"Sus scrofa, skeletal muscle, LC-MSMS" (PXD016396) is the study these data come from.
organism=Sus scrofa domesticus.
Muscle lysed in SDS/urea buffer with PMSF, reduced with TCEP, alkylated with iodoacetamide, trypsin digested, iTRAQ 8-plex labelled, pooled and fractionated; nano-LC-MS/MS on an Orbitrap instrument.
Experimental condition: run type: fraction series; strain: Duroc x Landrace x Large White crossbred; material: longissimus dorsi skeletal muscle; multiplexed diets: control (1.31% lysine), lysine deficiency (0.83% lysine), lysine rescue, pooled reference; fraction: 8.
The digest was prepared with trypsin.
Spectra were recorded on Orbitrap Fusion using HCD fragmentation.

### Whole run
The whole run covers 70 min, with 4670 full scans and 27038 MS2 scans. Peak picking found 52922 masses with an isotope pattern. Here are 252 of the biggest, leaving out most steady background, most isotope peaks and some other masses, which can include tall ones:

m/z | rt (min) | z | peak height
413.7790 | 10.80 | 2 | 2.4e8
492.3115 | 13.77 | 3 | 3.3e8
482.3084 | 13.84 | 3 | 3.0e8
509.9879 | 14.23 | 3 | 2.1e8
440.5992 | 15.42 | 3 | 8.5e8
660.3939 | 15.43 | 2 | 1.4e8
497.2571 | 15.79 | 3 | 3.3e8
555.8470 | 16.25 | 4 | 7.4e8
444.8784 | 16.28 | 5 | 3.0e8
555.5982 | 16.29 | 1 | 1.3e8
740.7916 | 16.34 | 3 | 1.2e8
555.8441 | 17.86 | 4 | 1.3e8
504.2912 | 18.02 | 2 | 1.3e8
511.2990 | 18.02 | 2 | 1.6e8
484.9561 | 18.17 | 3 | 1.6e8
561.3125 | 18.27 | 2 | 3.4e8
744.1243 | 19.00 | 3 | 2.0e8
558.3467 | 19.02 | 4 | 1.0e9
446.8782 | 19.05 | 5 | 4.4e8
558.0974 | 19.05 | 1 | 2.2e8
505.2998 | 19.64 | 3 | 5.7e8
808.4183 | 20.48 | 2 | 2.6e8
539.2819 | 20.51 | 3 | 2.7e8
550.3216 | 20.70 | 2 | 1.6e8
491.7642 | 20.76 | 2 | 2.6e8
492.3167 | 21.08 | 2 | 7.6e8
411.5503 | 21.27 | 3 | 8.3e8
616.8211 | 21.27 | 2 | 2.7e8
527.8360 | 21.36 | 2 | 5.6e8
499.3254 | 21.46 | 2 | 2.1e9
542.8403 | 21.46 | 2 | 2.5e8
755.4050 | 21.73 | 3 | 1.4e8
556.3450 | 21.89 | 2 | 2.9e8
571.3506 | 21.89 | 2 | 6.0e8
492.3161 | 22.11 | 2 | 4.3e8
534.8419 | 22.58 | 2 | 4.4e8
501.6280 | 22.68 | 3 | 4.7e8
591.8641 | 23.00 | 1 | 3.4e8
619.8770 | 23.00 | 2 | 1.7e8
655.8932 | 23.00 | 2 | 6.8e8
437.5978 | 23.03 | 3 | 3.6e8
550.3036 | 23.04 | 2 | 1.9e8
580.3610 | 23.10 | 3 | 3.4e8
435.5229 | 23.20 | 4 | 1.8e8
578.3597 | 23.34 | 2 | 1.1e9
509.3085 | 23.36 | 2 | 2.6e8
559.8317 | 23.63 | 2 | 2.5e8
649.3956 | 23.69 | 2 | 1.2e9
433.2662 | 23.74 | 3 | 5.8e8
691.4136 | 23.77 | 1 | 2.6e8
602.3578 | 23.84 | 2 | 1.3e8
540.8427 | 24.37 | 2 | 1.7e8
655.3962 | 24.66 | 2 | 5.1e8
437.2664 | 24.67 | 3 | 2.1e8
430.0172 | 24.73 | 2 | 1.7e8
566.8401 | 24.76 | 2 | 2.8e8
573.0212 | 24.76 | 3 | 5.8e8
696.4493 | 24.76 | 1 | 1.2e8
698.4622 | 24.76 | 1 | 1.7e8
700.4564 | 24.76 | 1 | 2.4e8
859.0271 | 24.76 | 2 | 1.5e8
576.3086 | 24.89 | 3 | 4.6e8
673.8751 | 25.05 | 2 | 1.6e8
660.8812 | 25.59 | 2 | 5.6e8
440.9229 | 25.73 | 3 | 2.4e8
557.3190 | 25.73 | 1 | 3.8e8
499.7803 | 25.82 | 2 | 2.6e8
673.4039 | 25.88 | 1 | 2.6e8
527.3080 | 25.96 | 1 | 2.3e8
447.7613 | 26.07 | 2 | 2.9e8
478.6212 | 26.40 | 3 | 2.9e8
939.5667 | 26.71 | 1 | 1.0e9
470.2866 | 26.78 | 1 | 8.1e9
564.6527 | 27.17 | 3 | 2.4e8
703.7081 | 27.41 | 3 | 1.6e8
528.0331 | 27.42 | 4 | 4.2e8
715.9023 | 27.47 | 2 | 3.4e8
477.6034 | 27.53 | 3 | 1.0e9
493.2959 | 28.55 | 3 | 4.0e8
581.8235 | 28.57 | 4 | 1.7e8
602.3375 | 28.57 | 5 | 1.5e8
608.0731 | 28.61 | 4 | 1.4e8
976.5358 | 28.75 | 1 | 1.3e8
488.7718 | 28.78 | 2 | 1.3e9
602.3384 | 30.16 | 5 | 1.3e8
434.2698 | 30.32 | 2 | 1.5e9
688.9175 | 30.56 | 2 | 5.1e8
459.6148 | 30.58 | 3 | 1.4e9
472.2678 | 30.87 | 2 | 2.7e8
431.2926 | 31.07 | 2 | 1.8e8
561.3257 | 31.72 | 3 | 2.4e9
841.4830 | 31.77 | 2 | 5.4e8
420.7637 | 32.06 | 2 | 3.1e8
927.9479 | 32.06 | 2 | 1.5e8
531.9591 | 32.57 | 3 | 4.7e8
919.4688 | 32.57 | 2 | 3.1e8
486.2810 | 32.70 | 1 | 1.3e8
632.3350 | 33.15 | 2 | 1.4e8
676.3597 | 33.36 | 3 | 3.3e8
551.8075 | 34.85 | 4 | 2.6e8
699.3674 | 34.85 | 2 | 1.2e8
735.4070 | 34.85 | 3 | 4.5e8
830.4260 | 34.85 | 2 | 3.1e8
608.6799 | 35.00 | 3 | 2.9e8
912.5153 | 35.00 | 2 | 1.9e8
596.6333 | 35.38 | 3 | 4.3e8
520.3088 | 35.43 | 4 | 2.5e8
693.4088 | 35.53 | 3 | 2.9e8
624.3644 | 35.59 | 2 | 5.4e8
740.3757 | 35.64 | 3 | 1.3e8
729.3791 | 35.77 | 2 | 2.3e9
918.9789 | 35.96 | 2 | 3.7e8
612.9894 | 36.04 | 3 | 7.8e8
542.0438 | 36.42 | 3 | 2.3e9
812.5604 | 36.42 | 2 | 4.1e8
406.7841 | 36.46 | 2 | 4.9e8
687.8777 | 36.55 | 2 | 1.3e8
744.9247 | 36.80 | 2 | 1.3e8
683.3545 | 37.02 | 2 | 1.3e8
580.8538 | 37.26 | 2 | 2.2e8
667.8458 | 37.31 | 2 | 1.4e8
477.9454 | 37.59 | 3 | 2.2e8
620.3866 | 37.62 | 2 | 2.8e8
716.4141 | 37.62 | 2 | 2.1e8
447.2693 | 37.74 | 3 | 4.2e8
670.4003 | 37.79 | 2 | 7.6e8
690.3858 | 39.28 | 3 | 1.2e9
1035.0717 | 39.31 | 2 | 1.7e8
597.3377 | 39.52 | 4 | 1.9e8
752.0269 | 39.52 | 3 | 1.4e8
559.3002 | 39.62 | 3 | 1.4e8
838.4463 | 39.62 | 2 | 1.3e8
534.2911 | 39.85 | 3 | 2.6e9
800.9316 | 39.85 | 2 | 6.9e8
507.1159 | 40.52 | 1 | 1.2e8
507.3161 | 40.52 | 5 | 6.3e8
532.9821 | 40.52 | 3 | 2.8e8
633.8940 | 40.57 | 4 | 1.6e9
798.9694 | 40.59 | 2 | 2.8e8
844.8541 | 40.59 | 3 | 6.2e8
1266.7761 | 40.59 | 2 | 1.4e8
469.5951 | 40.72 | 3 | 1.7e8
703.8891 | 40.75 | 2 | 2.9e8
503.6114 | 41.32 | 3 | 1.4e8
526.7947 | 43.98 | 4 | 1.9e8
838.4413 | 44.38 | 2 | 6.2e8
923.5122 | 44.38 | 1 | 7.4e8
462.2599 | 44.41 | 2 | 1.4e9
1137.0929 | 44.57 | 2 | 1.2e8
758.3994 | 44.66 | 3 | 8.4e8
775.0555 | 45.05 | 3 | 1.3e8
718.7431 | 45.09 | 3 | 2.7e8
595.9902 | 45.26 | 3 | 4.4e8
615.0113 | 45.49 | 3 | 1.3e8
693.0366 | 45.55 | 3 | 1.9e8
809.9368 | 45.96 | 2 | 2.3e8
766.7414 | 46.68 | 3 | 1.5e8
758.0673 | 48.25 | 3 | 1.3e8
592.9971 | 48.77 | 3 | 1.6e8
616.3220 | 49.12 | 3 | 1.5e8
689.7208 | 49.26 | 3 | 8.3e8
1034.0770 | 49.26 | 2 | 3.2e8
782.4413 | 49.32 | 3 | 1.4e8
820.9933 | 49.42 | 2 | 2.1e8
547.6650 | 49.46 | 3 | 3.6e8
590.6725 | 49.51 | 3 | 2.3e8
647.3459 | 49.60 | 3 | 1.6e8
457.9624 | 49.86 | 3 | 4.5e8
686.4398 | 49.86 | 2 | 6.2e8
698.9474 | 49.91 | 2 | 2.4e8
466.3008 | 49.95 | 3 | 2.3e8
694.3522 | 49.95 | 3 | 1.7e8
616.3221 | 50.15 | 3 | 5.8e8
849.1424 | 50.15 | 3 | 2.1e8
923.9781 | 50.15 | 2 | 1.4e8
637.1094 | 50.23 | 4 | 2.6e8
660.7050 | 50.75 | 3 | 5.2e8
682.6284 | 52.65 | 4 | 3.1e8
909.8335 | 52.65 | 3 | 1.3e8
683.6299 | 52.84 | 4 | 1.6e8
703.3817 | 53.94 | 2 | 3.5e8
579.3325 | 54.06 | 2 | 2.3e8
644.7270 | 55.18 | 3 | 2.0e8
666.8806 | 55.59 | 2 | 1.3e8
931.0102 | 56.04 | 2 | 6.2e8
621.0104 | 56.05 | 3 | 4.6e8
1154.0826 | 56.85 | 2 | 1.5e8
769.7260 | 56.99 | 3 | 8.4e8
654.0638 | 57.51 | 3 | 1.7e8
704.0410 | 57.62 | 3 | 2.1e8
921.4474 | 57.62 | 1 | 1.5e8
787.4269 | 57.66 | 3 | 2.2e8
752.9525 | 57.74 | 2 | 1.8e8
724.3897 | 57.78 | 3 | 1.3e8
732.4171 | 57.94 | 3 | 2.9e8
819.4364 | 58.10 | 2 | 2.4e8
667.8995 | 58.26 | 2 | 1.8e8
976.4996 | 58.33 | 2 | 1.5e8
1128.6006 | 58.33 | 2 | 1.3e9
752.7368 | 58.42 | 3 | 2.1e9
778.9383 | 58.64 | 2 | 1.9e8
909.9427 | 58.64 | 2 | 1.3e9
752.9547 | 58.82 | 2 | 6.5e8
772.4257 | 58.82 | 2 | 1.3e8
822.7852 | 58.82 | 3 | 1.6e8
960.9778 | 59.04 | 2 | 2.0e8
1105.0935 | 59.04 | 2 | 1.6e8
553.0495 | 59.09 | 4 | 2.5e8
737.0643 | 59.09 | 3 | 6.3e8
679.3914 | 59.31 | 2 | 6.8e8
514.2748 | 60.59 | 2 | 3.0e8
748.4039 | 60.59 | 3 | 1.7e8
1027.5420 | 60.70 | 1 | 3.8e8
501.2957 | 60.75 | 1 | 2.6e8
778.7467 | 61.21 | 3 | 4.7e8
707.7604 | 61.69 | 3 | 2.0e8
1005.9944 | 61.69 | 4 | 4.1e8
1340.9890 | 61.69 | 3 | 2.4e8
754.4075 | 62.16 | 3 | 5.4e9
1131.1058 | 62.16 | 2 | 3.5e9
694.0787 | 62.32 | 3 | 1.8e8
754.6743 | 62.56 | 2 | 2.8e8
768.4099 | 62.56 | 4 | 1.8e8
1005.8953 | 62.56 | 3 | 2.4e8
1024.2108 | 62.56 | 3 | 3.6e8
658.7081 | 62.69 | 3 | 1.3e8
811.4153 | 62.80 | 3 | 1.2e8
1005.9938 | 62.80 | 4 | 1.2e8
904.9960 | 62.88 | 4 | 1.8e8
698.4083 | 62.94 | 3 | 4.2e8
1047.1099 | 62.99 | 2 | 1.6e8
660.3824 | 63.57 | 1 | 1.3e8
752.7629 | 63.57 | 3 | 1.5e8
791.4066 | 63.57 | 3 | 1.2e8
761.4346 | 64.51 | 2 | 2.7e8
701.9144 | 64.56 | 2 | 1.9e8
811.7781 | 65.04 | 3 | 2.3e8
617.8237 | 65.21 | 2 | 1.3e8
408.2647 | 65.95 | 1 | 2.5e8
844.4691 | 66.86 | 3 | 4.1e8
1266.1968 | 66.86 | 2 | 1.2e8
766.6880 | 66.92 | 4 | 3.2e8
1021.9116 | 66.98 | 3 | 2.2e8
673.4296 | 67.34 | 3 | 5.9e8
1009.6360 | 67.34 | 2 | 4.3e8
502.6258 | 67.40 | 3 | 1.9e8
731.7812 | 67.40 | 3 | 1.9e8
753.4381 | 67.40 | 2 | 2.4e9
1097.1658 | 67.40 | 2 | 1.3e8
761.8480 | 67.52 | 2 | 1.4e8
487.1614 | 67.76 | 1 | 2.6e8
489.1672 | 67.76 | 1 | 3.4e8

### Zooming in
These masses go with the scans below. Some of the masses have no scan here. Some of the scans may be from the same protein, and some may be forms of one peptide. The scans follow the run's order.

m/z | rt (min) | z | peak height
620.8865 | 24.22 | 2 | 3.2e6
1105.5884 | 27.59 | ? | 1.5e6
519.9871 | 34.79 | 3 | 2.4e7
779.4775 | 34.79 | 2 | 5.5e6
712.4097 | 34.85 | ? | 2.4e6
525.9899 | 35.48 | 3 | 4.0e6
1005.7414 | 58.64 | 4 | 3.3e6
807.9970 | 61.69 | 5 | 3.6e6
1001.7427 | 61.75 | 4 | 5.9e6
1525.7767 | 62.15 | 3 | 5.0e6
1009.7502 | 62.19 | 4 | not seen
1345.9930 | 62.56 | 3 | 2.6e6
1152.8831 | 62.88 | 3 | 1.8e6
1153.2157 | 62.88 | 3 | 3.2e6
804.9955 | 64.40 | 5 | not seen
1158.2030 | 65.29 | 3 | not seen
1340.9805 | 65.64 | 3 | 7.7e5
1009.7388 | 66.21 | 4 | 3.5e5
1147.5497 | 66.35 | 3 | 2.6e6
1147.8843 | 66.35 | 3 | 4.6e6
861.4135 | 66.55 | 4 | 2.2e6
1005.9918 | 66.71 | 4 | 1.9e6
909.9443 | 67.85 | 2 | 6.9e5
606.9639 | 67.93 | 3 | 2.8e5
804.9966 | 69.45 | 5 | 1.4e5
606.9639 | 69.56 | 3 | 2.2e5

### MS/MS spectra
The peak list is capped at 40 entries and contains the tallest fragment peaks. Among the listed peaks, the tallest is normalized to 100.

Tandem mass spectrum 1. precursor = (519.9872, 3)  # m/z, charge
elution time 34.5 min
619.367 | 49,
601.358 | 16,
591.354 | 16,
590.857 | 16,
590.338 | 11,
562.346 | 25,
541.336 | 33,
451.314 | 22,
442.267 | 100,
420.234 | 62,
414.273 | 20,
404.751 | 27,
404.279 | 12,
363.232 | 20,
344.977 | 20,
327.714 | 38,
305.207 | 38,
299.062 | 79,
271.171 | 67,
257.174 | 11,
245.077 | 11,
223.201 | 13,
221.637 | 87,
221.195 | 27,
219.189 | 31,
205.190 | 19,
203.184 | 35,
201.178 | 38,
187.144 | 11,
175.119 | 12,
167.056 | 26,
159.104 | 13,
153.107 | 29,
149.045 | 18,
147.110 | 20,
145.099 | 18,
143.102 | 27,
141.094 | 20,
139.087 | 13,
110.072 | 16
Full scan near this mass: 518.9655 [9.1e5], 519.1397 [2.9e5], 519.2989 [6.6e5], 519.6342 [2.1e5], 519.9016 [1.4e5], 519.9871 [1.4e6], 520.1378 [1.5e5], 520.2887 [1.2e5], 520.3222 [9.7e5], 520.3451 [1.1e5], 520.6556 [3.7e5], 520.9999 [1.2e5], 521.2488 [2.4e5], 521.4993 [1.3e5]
Ions assigned: y1 at 451.314, y2 at 562.346, y3 at 619.367, b1 at 442.267, b1²⁺ at 221.637, b2 at 541.336, b2²⁺ at 271.171, b3²⁺ at 327.714, b4²⁺ at 363.232, y3-H2O at 601.358, b5-H2O²⁺ at 404.751, a1 at 414.273, Imm-H at 110.072
Possible sequences:
#1 (+304.21)-HVLATLGE(-18.01)K(+304.21)	90%
Source protein: Myosin light chain 1/3, skeletal muscle isoform (A0A8D0QDI6)

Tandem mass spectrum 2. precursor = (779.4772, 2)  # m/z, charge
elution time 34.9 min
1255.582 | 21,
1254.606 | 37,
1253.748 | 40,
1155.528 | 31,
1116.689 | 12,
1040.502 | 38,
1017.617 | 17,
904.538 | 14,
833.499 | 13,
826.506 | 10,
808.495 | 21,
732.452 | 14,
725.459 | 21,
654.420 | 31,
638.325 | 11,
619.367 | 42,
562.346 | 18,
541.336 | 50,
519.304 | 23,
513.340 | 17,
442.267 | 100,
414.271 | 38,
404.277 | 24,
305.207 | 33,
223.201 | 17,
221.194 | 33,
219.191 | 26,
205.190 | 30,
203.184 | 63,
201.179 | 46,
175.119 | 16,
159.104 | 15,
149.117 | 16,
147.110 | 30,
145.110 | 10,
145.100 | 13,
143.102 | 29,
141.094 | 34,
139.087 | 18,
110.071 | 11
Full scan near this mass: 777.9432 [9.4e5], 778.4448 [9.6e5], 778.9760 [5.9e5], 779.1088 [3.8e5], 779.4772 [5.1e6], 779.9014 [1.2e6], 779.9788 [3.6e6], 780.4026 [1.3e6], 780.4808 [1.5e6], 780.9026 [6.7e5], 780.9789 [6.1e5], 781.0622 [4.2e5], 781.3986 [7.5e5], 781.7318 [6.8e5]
Same neutral mass as scan 1, at another charge and at about the same time. Shared peaks include scan 1's b1, b2, y2 and y3.
Ions assigned: y2 at 562.346, y3 at 619.367, y4 at 732.452, y5 at 833.499, y6 at 904.538, y7 at 1017.617, y8 at 1116.689, b1 at 442.267, b2 at 541.336, b3 at 654.420, b4 at 725.459, b5 at 826.506, b5-H2O at 808.495, a1 at 414.271, a2 at 513.340, Imm-H at 110.071
Possible sequences:
#1 (+304.21)-HVLATLGE(-18.01)K(+304.21)	90%
Source protein: Myosin light chain 1/3, skeletal muscle isoform (A0A8D0QDI6)

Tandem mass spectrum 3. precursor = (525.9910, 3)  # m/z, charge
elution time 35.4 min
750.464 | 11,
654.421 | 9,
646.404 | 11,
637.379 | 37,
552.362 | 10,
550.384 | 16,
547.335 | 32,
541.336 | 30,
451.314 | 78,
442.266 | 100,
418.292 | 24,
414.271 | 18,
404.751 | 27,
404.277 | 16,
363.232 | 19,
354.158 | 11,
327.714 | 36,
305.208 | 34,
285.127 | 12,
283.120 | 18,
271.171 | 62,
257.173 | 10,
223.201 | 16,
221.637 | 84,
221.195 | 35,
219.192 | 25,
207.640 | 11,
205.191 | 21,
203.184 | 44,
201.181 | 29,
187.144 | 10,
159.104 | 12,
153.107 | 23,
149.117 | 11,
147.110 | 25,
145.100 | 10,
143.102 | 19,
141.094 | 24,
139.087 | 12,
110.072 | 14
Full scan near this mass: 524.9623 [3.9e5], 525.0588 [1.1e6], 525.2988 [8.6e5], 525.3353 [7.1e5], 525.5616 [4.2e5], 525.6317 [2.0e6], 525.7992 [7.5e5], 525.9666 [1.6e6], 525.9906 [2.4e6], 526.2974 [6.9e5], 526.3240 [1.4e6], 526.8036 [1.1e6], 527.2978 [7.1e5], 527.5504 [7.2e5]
Relative to scan 2, the neutral mass is about 18.01 Da heavier. Recurring here: scan 2's b1, b2 and b3. Moved by the same mass: scan 2's y3 to 637.379, y4 to 750.464.
Ions assigned: y1 at 451.314, y3 at 637.379, y4 at 750.464, b1 at 442.266, b1²⁺ at 221.637, b2 at 541.336, b2²⁺ at 271.171, b3 at 654.421, b3²⁺ at 327.714, b4²⁺ at 363.232, b5-H2O²⁺ at 404.751, a1 at 414.271, Imm-H at 110.072
Possible sequences:
#1 (+304.21)-HVLATLGEK(+304.21)	99%
Source protein: Myosin light chain 1/3, skeletal muscle isoform (A0A8D0QDI6)

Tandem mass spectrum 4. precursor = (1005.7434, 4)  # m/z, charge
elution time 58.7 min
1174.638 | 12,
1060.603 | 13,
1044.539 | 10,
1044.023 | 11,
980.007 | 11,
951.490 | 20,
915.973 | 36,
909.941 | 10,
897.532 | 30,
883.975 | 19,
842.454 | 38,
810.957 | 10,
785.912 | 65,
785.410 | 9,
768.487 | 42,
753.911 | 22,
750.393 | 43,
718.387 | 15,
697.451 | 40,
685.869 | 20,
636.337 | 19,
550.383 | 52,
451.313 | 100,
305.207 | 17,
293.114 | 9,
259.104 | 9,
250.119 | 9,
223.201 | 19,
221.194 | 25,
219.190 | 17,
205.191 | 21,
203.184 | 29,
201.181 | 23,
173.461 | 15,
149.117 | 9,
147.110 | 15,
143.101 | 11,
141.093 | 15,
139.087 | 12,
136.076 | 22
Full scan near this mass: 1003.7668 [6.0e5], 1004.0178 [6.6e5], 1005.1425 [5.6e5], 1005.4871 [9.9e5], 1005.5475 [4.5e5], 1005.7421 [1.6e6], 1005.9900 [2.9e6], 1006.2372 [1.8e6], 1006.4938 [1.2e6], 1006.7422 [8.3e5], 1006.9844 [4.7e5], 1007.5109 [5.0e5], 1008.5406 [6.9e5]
Ions assigned: y1 at 451.313, y2 at 550.383, y3 at 697.451, y4 at 768.487, y5 at 897.532, y6 at 1060.603, y7 at 1174.638, b5²⁺ at 636.337, b6²⁺ at 685.869, b7²⁺ at 750.393, b8²⁺ at 785.912, b9²⁺ at 842.454, int(SNG) at 259.104, int(YE) at 293.114, Imm-Y at 136.076
Possible sequences:
#1 (+304.21)-M(+15.99)K(+304.21)EEEVEALMAGQEDSNGC(+57.02)INYEAFVK(+304.21)	90%
Source protein: Myosin light chain 1/3, skeletal muscle isoform (A0A8D0QDI6)

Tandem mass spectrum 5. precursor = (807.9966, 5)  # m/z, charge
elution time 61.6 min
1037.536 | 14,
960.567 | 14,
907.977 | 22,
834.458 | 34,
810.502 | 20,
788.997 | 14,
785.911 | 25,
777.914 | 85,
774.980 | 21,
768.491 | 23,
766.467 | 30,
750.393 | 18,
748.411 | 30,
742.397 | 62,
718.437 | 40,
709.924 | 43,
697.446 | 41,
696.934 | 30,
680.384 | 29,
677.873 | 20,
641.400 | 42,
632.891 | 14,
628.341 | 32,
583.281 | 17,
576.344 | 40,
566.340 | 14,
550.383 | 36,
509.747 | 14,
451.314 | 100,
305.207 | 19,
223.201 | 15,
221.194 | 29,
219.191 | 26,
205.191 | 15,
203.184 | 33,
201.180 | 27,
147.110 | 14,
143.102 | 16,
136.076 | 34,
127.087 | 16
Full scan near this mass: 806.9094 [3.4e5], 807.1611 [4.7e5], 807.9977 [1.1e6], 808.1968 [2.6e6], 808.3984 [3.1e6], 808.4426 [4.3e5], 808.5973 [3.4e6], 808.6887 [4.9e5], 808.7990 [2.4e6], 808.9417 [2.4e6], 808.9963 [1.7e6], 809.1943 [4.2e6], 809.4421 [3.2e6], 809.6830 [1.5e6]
Against scan 4, the neutral mass is about 16.00 Da heavier. Recurring here: that scan's b7²⁺, b8²⁺, y1, y2, y3 and y4.
Ions assigned: y1 at 451.314, y2 at 550.383, y3 at 697.446, y4 at 768.491, b7²⁺ at 750.393, b8²⁺ at 785.911, Imm-Y at 136.076
Possible sequences:
#1 (+304.21)-M(+15.99)K(+304.21)EEEVEALM(+15.99)AGQEDSNGC(+57.02)INYEAFVK(+304.21)	60%
Source protein: Myosin light chain 1/3, skeletal muscle isoform (A0A8D0QDI6), if the peptide is right

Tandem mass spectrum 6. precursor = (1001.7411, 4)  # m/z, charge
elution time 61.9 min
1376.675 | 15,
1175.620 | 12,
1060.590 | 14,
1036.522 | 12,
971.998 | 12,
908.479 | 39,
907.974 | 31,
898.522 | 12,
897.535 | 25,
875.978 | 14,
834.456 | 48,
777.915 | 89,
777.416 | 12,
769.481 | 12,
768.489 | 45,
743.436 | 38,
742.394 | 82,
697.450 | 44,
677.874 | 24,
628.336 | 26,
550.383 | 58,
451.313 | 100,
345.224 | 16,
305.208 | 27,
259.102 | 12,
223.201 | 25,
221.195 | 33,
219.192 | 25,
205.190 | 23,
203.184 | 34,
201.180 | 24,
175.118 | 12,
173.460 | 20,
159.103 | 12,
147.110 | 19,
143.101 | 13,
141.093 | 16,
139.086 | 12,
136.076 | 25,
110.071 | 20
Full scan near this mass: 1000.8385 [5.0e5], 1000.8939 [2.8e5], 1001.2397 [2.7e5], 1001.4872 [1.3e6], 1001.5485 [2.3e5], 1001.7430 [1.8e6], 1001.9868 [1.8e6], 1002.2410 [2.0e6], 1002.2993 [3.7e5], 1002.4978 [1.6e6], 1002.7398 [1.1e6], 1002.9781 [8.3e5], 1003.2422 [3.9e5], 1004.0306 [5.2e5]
Compared with scan 4, the neutral mass is about 16.01 Da lighter. Shared peaks include scan 4's y1, y2, y3, y4, y5 and y6. Shifted by that mass, divided by the ion's charge: scan 4's b5²⁺ to 628.336, b6²⁺ to 677.874, b7²⁺ to 742.394, b8²⁺ to 777.915, b9²⁺ to 834.456.
Ions assigned: y1 at 451.313, y2 at 550.383, y3 at 697.450, y4 at 768.489, y5 at 897.535, y6 at 1060.590, b5²⁺ at 628.336, b6²⁺ at 677.874, b7²⁺ at 742.394, b8²⁺ at 777.915, b9²⁺ at 834.456, int(SNG) at 259.102, Imm-Y at 136.076, cleaved tag at 305.208
Possible sequences:
#1 (+304.21)-MK(+304.21)EEEVEALMAGQEDSNGC(+57.02)INYEAFVK(+304.21)	90%
Source protein: Myosin light chain 1/3, skeletal muscle isoform (A0A8D0QDI6)

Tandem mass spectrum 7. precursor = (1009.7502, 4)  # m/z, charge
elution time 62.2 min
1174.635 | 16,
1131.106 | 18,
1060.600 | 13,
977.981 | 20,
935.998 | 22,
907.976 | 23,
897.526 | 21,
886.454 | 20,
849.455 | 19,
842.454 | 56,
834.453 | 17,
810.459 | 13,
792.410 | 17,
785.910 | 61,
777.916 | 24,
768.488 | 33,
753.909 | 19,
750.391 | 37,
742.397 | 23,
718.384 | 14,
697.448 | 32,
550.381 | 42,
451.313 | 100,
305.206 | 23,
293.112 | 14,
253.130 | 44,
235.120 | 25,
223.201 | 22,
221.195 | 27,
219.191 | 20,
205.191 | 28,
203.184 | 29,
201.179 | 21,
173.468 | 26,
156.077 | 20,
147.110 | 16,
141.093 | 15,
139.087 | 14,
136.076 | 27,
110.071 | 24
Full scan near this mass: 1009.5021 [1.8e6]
Compared with scan 4, this peptide measures about 16.03 Da heavier. Shared peaks include scan 4's b9²⁺, y1, y2, y3, y4, y5, y6 and y7.
Ions assigned: y1 at 451.313, y2 at 550.381, y3 at 697.448, y4 at 768.488, y5 at 897.526, y6 at 1060.600, y7 at 1174.635, b7²⁺ at 750.391, b8²⁺ at 785.910, b9²⁺ at 842.454, int(YE) at 293.112, Imm-Y at 136.076
Possible sequences:
#1 (+304.21)-M(+15.99)K(+304.21)EEEVEALM(+15.99)AGQEDSNGC(+57.02)INYEAFVK(+304.21)	90%
Source protein: Myosin light chain 1/3, skeletal muscle isoform (A0A8D0QDI6)

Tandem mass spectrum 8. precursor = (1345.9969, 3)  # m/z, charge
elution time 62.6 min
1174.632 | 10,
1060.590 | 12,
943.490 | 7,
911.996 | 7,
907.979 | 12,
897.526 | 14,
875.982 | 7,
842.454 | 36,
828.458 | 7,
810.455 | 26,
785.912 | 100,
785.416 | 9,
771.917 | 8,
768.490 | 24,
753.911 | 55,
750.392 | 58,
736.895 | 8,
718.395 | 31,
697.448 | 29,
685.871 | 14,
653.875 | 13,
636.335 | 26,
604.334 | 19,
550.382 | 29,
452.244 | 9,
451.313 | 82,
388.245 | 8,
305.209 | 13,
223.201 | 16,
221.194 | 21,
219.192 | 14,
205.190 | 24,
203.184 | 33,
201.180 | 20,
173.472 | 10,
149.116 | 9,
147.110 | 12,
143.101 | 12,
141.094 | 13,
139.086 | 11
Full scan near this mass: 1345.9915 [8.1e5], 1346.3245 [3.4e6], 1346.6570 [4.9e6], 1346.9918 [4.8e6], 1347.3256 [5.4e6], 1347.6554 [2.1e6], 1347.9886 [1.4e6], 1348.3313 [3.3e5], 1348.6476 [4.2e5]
Same neutral mass as scan 7, in a different charge state and at about the same time. Shared peaks include scan 7's b9²⁺, y1, y2, y3, y4, y5, y6 and y7.
Ions assigned: y1 at 451.313, y2 at 550.382, y3 at 697.448, y4 at 768.490, y5 at 897.526, y6 at 1060.590, y7 at 1174.632, b1 at 452.244, b5²⁺ at 636.335, b6²⁺ at 685.871, b7²⁺ at 750.392, b8²⁺ at 785.912, b9²⁺ at 842.454, cleaved tag at 305.209
Possible sequences:
#1 (+304.21)-M(+15.99)K(+304.21)EEEVEALM(+15.99)AGQEDSNGC(+57.02)INYEAFVK(+304.21)	99%
Source protein: Myosin light chain 1/3, skeletal muscle isoform (A0A8D0QDI6)

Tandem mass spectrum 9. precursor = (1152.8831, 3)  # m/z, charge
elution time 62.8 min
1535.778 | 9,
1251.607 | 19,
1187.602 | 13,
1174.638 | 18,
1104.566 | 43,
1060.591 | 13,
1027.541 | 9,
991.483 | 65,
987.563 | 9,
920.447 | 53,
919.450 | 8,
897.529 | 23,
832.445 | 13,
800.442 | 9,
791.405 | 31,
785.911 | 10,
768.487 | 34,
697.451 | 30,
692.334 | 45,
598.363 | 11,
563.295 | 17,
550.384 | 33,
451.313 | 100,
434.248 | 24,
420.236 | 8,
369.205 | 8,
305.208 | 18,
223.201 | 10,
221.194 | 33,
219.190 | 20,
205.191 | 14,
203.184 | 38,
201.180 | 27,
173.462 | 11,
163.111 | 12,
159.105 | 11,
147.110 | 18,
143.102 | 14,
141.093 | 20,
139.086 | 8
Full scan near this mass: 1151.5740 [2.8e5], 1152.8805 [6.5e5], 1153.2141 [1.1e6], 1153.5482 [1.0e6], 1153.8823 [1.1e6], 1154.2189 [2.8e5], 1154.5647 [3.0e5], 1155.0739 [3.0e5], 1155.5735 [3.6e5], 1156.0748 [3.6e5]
Compared with scan 4, this peptide measures about 563.32 Da lighter. Recurring here: scan 4's y1, y2, y3, y4, y5, y6 and y7.
Ions assigned: y1 at 451.313, y2 at 550.384, y3 at 697.451, y4 at 768.487, y5 at 897.529, y6 at 1060.591, y7 at 1174.638, b1 at 434.248, b2 at 563.295, b3 at 692.334, b4 at 791.405, b5 at 920.447, b6 at 991.483, b7 at 1104.566, b8 at 1251.607, b8-CH4SO at 1187.602
Possible sequences:
#1 (+304.21)-EEEVEALM(+15.99)AGQEDSNGC(+57.02)INYEAFVK(+304.21)	99%
Source protein: Myosin light chain 1/3, skeletal muscle isoform (A0A8D0QDI6)

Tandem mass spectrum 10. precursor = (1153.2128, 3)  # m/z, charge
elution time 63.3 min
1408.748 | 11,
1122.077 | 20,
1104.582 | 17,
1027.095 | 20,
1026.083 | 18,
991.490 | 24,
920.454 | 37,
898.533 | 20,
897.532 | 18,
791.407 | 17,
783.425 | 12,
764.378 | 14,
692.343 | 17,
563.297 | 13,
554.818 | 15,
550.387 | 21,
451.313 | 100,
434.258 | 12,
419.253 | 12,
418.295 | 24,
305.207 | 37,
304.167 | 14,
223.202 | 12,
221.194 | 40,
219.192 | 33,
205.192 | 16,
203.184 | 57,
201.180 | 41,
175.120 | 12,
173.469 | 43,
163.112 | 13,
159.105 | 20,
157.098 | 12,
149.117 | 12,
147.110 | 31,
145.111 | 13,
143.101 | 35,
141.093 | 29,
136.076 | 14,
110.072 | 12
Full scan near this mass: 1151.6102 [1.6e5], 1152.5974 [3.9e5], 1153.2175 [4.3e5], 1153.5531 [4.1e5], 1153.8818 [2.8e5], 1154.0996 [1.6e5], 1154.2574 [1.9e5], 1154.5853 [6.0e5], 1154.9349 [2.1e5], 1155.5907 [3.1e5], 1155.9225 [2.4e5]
Ions assigned: y1 at 451.313, y2 at 550.387, y5 at 897.532, b1 at 434.258, b2 at 563.297, b3 at 692.343, b4 at 791.407, b5 at 920.454, b6 at 991.490, b7 at 1104.582, Imm-Y at 136.076, y5 13C at 898.533
Possible sequences:
#1 (+304.21)-EEEVEALM(+15.99)AGQEDSNGC(+57.02)INYEAFVK(+304.21) selected as M+1	50%
#2 (+304.21)-EEEVEALM(+15.99)AGQEDSN(+0.98)GC(+57.02)INYEAFVK(+304.21)	35%
Source protein: Myosin light chain 1/3, skeletal muscle isoform (A0A8D0QDI6)

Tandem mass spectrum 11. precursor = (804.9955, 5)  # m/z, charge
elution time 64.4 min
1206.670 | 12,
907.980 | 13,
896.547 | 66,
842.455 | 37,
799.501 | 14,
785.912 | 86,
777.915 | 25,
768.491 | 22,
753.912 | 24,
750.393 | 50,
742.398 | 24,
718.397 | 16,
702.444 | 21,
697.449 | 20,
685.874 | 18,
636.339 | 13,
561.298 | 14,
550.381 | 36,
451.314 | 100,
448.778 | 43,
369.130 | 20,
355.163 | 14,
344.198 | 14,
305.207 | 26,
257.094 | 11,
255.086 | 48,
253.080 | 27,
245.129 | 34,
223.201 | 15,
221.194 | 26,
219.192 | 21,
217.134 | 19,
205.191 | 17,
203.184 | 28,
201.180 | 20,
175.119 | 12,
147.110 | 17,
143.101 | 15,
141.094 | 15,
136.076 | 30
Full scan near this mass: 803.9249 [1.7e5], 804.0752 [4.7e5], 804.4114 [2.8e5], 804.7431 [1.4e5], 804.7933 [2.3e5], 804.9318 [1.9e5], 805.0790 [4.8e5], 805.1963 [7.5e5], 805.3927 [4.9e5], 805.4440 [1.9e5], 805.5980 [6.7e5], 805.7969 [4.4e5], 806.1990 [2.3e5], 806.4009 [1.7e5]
Against scan 4, the neutral mass is about 1.00 Da heavier. Recurring here: scan 4's b6²⁺, b7²⁺, b8²⁺, b9²⁺, y1, y2, y3 and y4.
Ions assigned: y1 at 451.314, y2 at 550.381, y3 at 697.449, y4 at 768.491, b5²⁺ at 636.339, b6²⁺ at 685.874, b7²⁺ at 750.393, b8²⁺ at 785.912, b9²⁺ at 842.455, b10²⁺ at 907.980, Imm-Y at 136.076
Possible sequences:
#1 (+304.21)-M(+15.99)K(+304.21)EEEVEALMAGQEDSN(+0.98)GC(+57.02)INYEAFVK(+304.21)	65%
#2 (+304.21)-M(+15.99)K(+304.21)EEEVEALMAGQEDSNGC(+57.02)INYEAFVK(+304.21) selected as M+1	10%
#3 (+304.21)-M(+15.99)K(+304.21)EEEVEALMAGQEDSNGC(+57.02)IN(+0.98)YEAFVK(+304.21)	10%
Source protein: Myosin light chain 1/3, skeletal muscle isoform (A0A8D0QDI6)

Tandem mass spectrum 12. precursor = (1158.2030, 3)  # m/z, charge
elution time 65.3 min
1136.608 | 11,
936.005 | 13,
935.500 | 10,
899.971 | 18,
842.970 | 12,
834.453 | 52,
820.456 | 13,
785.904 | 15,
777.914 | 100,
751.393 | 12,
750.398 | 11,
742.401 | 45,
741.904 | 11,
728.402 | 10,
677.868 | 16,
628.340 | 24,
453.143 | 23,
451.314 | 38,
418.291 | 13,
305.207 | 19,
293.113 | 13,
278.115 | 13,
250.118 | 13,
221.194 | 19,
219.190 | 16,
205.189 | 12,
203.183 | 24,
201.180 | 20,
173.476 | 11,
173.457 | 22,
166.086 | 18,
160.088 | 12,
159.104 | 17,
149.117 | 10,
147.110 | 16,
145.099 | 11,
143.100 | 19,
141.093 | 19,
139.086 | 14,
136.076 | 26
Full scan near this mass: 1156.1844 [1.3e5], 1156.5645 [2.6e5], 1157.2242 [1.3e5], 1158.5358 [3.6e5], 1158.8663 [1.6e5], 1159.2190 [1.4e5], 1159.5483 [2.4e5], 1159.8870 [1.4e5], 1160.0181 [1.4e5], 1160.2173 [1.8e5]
Relative to scan 6, the neutral mass is about 531.35 Da lighter. The peaks in common include that scan's b5²⁺, b6²⁺, b7²⁺, b8²⁺ and b9²⁺.
Ions assigned: y1 at 166.086, b5²⁺ at 628.340, b6²⁺ at 677.868, b7²⁺ at 742.401, b8²⁺ at 777.914, b9²⁺ at 834.453, b10²⁺ at 899.971, b11²⁺ at 935.500, Imm-Y at 136.076, b11²⁺ 13C at 936.005
Possible sequences:
#1 (+304.21)-MK(+304.21)EEEVEALMAGQEDSNGC(+57.02)INYEAF	90%
Source protein: Myosin light chain 1/3, skeletal muscle isoform (A0A8D0QDI6)

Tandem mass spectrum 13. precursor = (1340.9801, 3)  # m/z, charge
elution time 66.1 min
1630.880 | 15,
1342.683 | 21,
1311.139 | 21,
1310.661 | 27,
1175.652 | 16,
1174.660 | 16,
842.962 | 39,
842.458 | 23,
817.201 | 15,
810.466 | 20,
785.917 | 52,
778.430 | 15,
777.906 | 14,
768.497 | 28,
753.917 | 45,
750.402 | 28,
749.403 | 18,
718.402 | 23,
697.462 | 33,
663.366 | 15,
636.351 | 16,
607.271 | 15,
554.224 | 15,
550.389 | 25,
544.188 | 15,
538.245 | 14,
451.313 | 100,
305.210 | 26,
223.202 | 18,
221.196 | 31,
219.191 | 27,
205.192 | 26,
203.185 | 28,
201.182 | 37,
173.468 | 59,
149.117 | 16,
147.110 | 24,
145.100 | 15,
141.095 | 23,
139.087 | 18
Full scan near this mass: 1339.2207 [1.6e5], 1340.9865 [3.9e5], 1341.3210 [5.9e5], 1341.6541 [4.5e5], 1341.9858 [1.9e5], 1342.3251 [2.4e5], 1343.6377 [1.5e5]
Compared with scan 4, this peptide measures about 0.97 Da heavier. Shared peaks include that scan's b7²⁺, b8²⁺, b9²⁺, y1, y2, y3, y4 and y7.
Ions assigned: y1 at 451.313, y2 at 550.389, y3 at 697.462, y4 at 768.497, y7 at 1174.660, b5²⁺ at 636.351, b7²⁺ at 750.402, b8²⁺ at 785.917, b9²⁺ at 842.458, b9²⁺ 13C at 842.962
Possible sequences:
#1 (+304.21)-M(+15.99)K(+304.21)EEEVEALMAGQEDSN(+0.98)GC(+57.02)INYEAFVK(+304.21)	70%
#2 (+304.21)-M(+15.99)K(+304.21)EEEVEALMAGQEDSNGC(+57.02)INYEAFVK(+304.21) selected as M+1	10%
#3 (+304.21)-M(+15.99)K(+304.21)EEEVEALMAGQ(+0.98)EDSNGC(+57.02)INYEAFVK(+304.21)	5%
Source protein: Myosin light chain 1/3, skeletal muscle isoform (A0A8D0QDI6)

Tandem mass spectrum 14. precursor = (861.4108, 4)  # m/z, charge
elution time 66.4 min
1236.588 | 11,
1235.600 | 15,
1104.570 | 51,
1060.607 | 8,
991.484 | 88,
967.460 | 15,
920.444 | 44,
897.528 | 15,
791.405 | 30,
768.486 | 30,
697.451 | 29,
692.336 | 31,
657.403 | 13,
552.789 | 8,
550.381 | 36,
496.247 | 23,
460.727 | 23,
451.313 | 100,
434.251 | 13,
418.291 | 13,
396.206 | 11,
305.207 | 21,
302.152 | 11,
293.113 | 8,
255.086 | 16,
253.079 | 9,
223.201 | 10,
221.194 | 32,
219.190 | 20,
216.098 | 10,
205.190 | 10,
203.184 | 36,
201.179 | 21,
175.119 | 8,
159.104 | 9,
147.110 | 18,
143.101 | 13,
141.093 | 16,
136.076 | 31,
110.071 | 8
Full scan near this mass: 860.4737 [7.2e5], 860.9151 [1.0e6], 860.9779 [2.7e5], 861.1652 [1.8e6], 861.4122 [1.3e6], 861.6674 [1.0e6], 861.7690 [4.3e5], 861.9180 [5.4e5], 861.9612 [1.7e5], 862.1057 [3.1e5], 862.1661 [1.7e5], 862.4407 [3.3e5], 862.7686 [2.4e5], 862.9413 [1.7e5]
Ions assigned: y1 at 451.313, y2 at 550.381, y3 at 697.451, y4 at 768.486, y5 at 897.528, b1 at 434.251, b3 at 692.336, b4 at 791.405, b5 at 920.444, b6 at 991.484, b7 at 1104.570, b8 at 1235.600, int(YE) at 293.113, Imm-Y at 136.076
Possible sequences:
#1 (+304.21)-EEEVEALMAGQEDSN(+0.98)GC(+57.02)INYEAFVK(+304.21) selected as M+1	65%
#2 (+304.21)-EEEVEALMAGQEDSNGC(+57.02)INYEAFVK(+304.21) selected as M+2	15%
#3 (+304.21)-EEEVEALMAGQEDSNGC(+57.02)IN(+0.98)YEAFVK(+304.21) selected as M+1	10%
Source protein: Myosin light chain 1/3, skeletal muscle isoform (A0A8D0QDI6)

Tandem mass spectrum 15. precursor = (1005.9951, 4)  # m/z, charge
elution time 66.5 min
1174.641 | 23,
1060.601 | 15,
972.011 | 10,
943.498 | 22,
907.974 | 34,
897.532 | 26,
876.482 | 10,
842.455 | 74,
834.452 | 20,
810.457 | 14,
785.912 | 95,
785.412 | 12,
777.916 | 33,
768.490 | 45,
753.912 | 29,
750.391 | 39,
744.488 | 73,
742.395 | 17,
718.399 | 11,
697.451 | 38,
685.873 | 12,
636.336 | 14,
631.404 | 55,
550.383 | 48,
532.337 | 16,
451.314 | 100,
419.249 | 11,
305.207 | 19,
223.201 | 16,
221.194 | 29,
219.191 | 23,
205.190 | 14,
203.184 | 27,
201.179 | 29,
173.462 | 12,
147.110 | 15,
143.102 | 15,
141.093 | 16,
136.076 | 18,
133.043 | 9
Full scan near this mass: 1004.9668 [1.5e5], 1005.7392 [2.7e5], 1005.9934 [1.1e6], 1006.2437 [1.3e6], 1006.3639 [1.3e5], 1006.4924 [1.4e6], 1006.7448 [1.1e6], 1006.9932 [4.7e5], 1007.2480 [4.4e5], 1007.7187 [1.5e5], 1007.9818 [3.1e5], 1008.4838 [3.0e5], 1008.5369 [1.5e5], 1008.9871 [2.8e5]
Against scan 4, this peptide measures about 1.01 Da heavier. Recurring here: that scan's b9²⁺, y1, y2, y3, y4, y5, y6 and y7.
Ions assigned: y1 at 451.314, y2 at 550.383, y3 at 697.451, y4 at 768.490, y5 at 897.532, y6 at 1060.601, y7 at 1174.641, b5²⁺ at 636.336, b6²⁺ at 685.873, b7²⁺ at 750.391, b8²⁺ at 785.912, b9²⁺ at 842.455, b10²⁺ at 907.974, b11²⁺ at 943.498, b12²⁺ at 972.011, Imm-C(cam) at 133.043, Imm-Y at 136.076
Possible sequences:
#1 (+304.21)-M(+15.99)K(+304.21)EEEVEALMAGQEDSN(+0.98)GC(+57.02)INYEAFVK(+304.21)	50%
#2 (+304.21)-M(+15.99)K(+304.21)EEEVEALMAGQEDSNGC(+57.02)INYEAFVK(+304.21) selected as M+1	35%
Source protein: Myosin light chain 1/3, skeletal muscle isoform (A0A8D0QDI6)

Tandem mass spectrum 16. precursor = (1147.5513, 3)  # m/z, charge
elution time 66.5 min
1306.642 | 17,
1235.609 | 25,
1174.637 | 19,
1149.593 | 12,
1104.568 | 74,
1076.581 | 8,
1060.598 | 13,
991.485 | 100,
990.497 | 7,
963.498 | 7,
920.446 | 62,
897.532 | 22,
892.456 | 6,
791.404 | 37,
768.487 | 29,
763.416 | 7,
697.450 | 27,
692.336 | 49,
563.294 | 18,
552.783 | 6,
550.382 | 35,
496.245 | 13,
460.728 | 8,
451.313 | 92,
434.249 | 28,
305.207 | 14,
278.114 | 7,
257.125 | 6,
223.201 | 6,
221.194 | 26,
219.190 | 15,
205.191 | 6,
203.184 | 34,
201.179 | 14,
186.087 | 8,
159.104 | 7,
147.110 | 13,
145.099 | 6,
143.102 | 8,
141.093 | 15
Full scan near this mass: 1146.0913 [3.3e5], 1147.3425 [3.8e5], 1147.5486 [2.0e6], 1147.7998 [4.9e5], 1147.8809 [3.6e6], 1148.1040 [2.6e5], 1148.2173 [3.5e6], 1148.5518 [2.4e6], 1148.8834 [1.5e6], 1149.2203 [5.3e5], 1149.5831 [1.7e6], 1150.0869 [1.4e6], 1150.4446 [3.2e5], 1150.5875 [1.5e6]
Against scan 9, this peptide measures about 16.00 Da lighter. Shared peaks include that scan's b7, y1, y2, y3, y4, y5, y6 and y7. Moved by the same mass: scan 9's b8 to 1235.609.
Ions assigned: y1 at 451.313, y2 at 550.382, y3 at 697.450, y4 at 768.487, y5 at 897.532, y6 at 1060.598, y7 at 1174.637, b1 at 434.249, b2 at 563.294, b3 at 692.336, b4 at 791.404, b5 at 920.446, b6 at 991.485, b7 at 1104.568, b8 at 1235.609, b9 at 1306.642, a5 at 892.456, int(GQ) at 186.087, int(AGQ) at 257.125, int(NY) at 278.114
Possible sequences:
#1 (+304.21)-EEEVEALMAGQEDSNGC(+57.02)INYEAFVK(+304.21)	99%
Source protein: Myosin light chain 1/3, skeletal muscle isoform (A0A8D0QDI6)

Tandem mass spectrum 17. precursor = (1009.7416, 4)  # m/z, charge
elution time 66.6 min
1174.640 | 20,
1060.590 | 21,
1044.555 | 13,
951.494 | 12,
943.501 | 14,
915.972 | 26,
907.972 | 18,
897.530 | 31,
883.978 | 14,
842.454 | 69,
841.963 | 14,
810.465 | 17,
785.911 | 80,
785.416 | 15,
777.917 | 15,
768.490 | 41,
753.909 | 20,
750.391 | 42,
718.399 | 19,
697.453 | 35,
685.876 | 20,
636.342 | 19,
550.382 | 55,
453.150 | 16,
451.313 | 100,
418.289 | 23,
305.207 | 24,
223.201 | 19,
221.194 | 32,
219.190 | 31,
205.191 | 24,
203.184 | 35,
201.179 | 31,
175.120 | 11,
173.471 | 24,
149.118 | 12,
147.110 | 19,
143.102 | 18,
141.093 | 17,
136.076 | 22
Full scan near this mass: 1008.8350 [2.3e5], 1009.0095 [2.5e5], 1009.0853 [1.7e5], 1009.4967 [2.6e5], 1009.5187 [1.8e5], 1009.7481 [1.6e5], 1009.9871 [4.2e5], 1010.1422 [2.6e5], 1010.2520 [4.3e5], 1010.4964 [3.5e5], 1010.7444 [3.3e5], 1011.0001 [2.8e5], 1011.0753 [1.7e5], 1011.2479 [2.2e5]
Same neutral mass as scan 8, in a different charge state, but 4 min later. Recurring here: that scan's b9²⁺, y1, y2, y3, y4, y5, y6 and y7.
Ions assigned: y1 at 451.313, y2 at 550.382, y3 at 697.453, y4 at 768.490, y5 at 897.530, y6 at 1060.590, y7 at 1174.640, b5²⁺ at 636.342, b6²⁺ at 685.876, b7²⁺ at 750.391, b8²⁺ at 785.911, b9²⁺ at 842.454, b10²⁺ at 915.972, b11²⁺ at 951.494, Imm-Y at 136.076
Possible sequences:
#1 (+304.21)-M(+15.99)K(+304.21)EEEVEALM(+15.99)AGQEDSNGC(+57.02)INYEAFVK(+304.21)	99%
Source protein: Myosin light chain 1/3, skeletal muscle isoform (A0A8D0QDI6)

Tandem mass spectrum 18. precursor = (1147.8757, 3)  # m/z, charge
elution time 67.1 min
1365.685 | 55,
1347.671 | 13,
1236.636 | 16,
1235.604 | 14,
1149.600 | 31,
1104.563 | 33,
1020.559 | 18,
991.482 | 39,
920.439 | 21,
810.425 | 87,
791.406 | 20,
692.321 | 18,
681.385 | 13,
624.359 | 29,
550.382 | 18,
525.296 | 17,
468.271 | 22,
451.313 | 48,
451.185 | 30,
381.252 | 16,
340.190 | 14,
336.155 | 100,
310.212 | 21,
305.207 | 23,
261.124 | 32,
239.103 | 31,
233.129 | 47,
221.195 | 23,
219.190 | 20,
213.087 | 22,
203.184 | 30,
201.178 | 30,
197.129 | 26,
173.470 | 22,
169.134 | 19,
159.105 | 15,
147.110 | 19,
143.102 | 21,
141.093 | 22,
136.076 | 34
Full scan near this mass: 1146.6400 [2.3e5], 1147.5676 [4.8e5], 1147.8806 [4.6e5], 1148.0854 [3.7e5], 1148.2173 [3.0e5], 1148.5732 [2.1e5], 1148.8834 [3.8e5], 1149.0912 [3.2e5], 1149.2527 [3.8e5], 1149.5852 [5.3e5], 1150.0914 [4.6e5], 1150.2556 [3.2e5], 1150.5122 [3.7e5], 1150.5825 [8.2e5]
Against scan 16, this peptide measures about 0.97 Da heavier. Shared peaks include that scan's b4, b5, b6, b7, b8, y1 and y2.
Ions assigned: y1 at 451.313, y2 at 550.382, b4 at 791.406, b5 at 920.439, b6 at 991.482, b7 at 1104.563, b8 at 1235.604, Imm-Y at 136.076, cleaved tag at 305.207
Possible sequences:
#1 (+304.21)-EEEVEALMAGQEDSN(+0.98)GC(+57.02)INYEAFVK(+304.21)	70%
#2 (+304.21)-EEEVEALMAGQEDSNGC(+57.02)IN(+0.98)YEAFVK(+304.21)	10%
#3 (+304.21)-EEEVEALMAGQEDSNGC(+57.02)INYEAFVK(+304.21) selected as M+1	5%
Source protein: Myosin light chain 1/3, skeletal muscle isoform (A0A8D0QDI6)

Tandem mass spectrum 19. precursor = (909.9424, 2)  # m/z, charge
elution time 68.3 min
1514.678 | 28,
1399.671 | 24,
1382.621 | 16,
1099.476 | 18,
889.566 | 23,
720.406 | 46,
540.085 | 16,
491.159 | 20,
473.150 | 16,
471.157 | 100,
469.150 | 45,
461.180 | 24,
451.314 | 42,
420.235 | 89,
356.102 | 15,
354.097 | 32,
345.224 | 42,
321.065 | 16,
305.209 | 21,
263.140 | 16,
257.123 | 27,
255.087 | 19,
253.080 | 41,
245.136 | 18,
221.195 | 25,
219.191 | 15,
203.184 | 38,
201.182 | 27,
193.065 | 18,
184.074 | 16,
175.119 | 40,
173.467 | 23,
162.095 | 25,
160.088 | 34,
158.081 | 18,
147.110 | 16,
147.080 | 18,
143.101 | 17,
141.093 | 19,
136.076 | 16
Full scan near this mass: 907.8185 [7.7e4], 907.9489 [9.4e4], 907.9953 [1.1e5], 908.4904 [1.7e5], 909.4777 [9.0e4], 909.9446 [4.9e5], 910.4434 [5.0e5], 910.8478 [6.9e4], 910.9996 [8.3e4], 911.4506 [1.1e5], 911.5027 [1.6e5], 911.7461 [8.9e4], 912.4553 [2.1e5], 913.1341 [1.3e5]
Ions assigned: y1 at 175.119, y3 at 345.224, y6 at 720.406, y12 at 1399.671, b1 at 420.235, b7 at 1099.476, y12-NH3 at 1382.621, b11-NH3 at 1514.678, Imm-Y at 136.076
Possible sequences:
#1 (+304.21)-DQGSYEDFVEGLR	90%
Source protein: Myosin light chain 1/3, skeletal muscle isoform (A0A8D0QDI6)

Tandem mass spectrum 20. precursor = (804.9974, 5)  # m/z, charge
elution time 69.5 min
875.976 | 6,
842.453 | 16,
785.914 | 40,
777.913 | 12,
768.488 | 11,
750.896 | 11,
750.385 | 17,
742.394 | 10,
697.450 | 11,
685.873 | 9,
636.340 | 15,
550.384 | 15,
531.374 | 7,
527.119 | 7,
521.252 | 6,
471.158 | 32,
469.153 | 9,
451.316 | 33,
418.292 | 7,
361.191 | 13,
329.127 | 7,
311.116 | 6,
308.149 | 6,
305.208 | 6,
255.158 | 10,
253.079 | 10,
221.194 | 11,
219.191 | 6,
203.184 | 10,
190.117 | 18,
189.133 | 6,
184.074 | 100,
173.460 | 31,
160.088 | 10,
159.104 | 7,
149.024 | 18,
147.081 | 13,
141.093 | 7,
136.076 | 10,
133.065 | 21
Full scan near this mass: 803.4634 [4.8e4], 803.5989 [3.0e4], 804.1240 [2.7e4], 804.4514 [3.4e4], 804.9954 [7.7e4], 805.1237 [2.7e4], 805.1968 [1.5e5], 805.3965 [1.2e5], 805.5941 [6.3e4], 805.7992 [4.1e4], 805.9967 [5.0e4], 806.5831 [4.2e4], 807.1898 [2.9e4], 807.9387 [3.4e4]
Ions assigned: y1 at 451.316, y2 at 550.384, y3 at 697.450, y4 at 768.488, b5²⁺ at 636.340, b6²⁺ at 685.873, b8²⁺ at 785.914, b9²⁺ at 842.453, Imm-Y at 136.076, cleaved tag at 305.208
Possible sequences:
#1 (+304.21)-M(+15.99)K(+304.21)EEEVEALMAGQEDSN(+0.98)GC(+57.02)INYEAFVK(+304.21)	50%
#2 (+304.21)-M(+15.99)K(+304.21)EEEVEALMAGQEDSNGC(+57.02)INYEAFVK(+304.21) selected as M+1	30%
#3 (+304.21)-M(+15.99)K(+304.21)EEEVEALMAGQEDSNGC(+57.02)IN(+0.98)YEAFVK(+304.21)	5%
Source protein: Myosin light chain 1/3, skeletal muscle isoform (A0A8D0QDI6)

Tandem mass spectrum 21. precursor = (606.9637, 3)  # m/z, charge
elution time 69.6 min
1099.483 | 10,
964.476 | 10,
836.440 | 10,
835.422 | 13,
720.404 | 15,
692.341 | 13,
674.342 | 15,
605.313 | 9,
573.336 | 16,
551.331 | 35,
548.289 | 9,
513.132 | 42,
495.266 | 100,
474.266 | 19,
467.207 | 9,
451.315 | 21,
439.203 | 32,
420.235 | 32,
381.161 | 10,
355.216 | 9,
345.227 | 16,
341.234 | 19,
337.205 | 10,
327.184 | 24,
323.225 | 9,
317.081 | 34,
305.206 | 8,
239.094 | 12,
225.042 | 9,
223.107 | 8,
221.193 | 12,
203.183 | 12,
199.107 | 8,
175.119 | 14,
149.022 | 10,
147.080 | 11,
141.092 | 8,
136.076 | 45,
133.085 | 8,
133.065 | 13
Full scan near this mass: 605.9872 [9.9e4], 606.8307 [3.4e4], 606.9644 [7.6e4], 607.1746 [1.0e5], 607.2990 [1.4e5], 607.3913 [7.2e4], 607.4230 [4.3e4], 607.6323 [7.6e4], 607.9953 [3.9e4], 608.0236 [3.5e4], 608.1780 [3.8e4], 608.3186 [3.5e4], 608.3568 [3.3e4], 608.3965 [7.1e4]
Same neutral mass as scan 19, in a different charge state. The peaks in common include that scan's b1, b7, y1, y3 and y6.
Ions assigned: y1 at 175.119, y3 at 345.227, y4 at 474.266, y5 at 573.336, y6 at 720.404, y7 at 835.422, y8 at 964.476, b1 at 420.235, b2 at 548.289, b3 at 605.313, b4 at 692.341, b7 at 1099.483, b4-H2O at 674.342, Imm-Y at 136.076
Possible sequences:
#1 (+304.21)-DQGSYEDFVEGLR	99%
Source protein: Myosin light chain 1/3, skeletal muscle isoform (A0A8D0QDI6)

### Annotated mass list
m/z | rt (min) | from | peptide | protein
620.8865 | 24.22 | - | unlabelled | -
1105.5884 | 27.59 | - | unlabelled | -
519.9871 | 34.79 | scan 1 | (+304.21)-HVLATLGE(-18.01)K(+304.21) | Myosin light chain 1/3, skeletal muscle isoform (A0A8D0QDI6)
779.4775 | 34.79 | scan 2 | (+304.21)-HVLATLGE(-18.01)K(+304.21) | Myosin light chain 1/3, skeletal muscle isoform (A0A8D0QDI6)
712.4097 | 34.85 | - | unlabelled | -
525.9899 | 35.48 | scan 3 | (+304.21)-HVLATLGEK(+304.21) | Myosin light chain 1/3, skeletal muscle isoform (A0A8D0QDI6)
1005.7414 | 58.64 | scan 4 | (+304.21)-M(+15.99)K(+304.21)EEEVEALMAGQEDSNGC(+57.02)INYEAFVK(+304.21) | Myosin light chain 1/3, skeletal muscle isoform (A0A8D0QDI6)
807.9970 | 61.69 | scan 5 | (+304.21)-M(+15.99)K(+304.21)EEEVEALM(+15.99)AGQEDSNGC(+57.02)INYEAFVK(+304.21) (uncertain) | Myosin light chain 1/3, skeletal muscle isoform (A0A8D0QDI6), if the peptide is right
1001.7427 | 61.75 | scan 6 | (+304.21)-MK(+304.21)EEEVEALMAGQEDSNGC(+57.02)INYEAFVK(+304.21) | Myosin light chain 1/3, skeletal muscle isoform (A0A8D0QDI6)
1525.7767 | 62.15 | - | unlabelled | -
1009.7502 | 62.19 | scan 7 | (+304.21)-M(+15.99)K(+304.21)EEEVEALM(+15.99)AGQEDSNGC(+57.02)INYEAFVK(+304.21) | Myosin light chain 1/3, skeletal muscle isoform (A0A8D0QDI6)
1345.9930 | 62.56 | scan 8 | (+304.21)-M(+15.99)K(+304.21)EEEVEALM(+15.99)AGQEDSNGC(+57.02)INYEAFVK(+304.21) | Myosin light chain 1/3, skeletal muscle isoform (A0A8D0QDI6)
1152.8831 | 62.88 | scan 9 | (+304.21)-EEEVEALM(+15.99)AGQEDSNGC(+57.02)INYEAFVK(+304.21) | Myosin light chain 1/3, skeletal muscle isoform (A0A8D0QDI6)
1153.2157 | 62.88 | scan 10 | (+304.21)-EEEVEALM(+15.99)AGQEDSNGC(+57.02)INYEAFVK(+304.21) selected as M+1 (uncertain) | Myosin light chain 1/3, skeletal muscle isoform (A0A8D0QDI6)
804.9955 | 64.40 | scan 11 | (+304.21)-M(+15.99)K(+304.21)EEEVEALMAGQEDSN(+0.98)GC(+57.02)INYEAFVK(+304.21) (uncertain) | Myosin light chain 1/3, skeletal muscle isoform (A0A8D0QDI6)
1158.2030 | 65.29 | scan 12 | (+304.21)-MK(+304.21)EEEVEALMAGQEDSNGC(+57.02)INYEAF | Myosin light chain 1/3, skeletal muscle isoform (A0A8D0QDI6)
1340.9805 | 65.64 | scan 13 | (+304.21)-M(+15.99)K(+304.21)EEEVEALMAGQEDSN(+0.98)GC(+57.02)INYEAFVK(+304.21) (uncertain) | Myosin light chain 1/3, skeletal muscle isoform (A0A8D0QDI6)
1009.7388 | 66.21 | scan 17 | (+304.21)-M(+15.99)K(+304.21)EEEVEALM(+15.99)AGQEDSNGC(+57.02)INYEAFVK(+304.21) | Myosin light chain 1/3, skeletal muscle isoform (A0A8D0QDI6)
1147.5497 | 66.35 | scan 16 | (+304.21)-EEEVEALMAGQEDSNGC(+57.02)INYEAFVK(+304.21) | Myosin light chain 1/3, skeletal muscle isoform (A0A8D0QDI6)
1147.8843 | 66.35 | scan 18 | (+304.21)-EEEVEALMAGQEDSN(+0.98)GC(+57.02)INYEAFVK(+304.21) (uncertain) | Myosin light chain 1/3, skeletal muscle isoform (A0A8D0QDI6)
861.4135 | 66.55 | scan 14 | (+304.21)-EEEVEALMAGQEDSN(+0.98)GC(+57.02)INYEAFVK(+304.21) selected as M+1 (uncertain) | Myosin light chain 1/3, skeletal muscle isoform (A0A8D0QDI6)
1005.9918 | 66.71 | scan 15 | (+304.21)-M(+15.99)K(+304.21)EEEVEALMAGQEDSN(+0.98)GC(+57.02)INYEAFVK(+304.21) (uncertain) | Myosin light chain 1/3, skeletal muscle isoform (A0A8D0QDI6)
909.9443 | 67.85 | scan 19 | (+304.21)-DQGSYEDFVEGLR | Myosin light chain 1/3, skeletal muscle isoform (A0A8D0QDI6)
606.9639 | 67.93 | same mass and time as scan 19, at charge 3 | (+304.21)-DQGSYEDFVEGLR | Myosin light chain 1/3, skeletal muscle isoform (A0A8D0QDI6)
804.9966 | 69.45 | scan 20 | (+304.21)-M(+15.99)K(+304.21)EEEVEALMAGQEDSN(+0.98)GC(+57.02)INYEAFVK(+304.21) (uncertain) | Myosin light chain 1/3, skeletal muscle isoform (A0A8D0QDI6)
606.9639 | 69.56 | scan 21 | (+304.21)-DQGSYEDFVEGLR | Myosin light chain 1/3, skeletal muscle isoform (A0A8D0QDI6)

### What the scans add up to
- Scans 1, 2, 3, 4, 6, 7, 8, 9, 10, 11, 12, 13, 14, 15, 16, 17, 18, 19, 20 and 21: 5 peptides of Myosin light chain 1/3, skeletal muscle isoform (A0A8D0QDI6). These scans cover residues 128-140 and 157-192 of its 197 residues. Scan 5 may belong here too.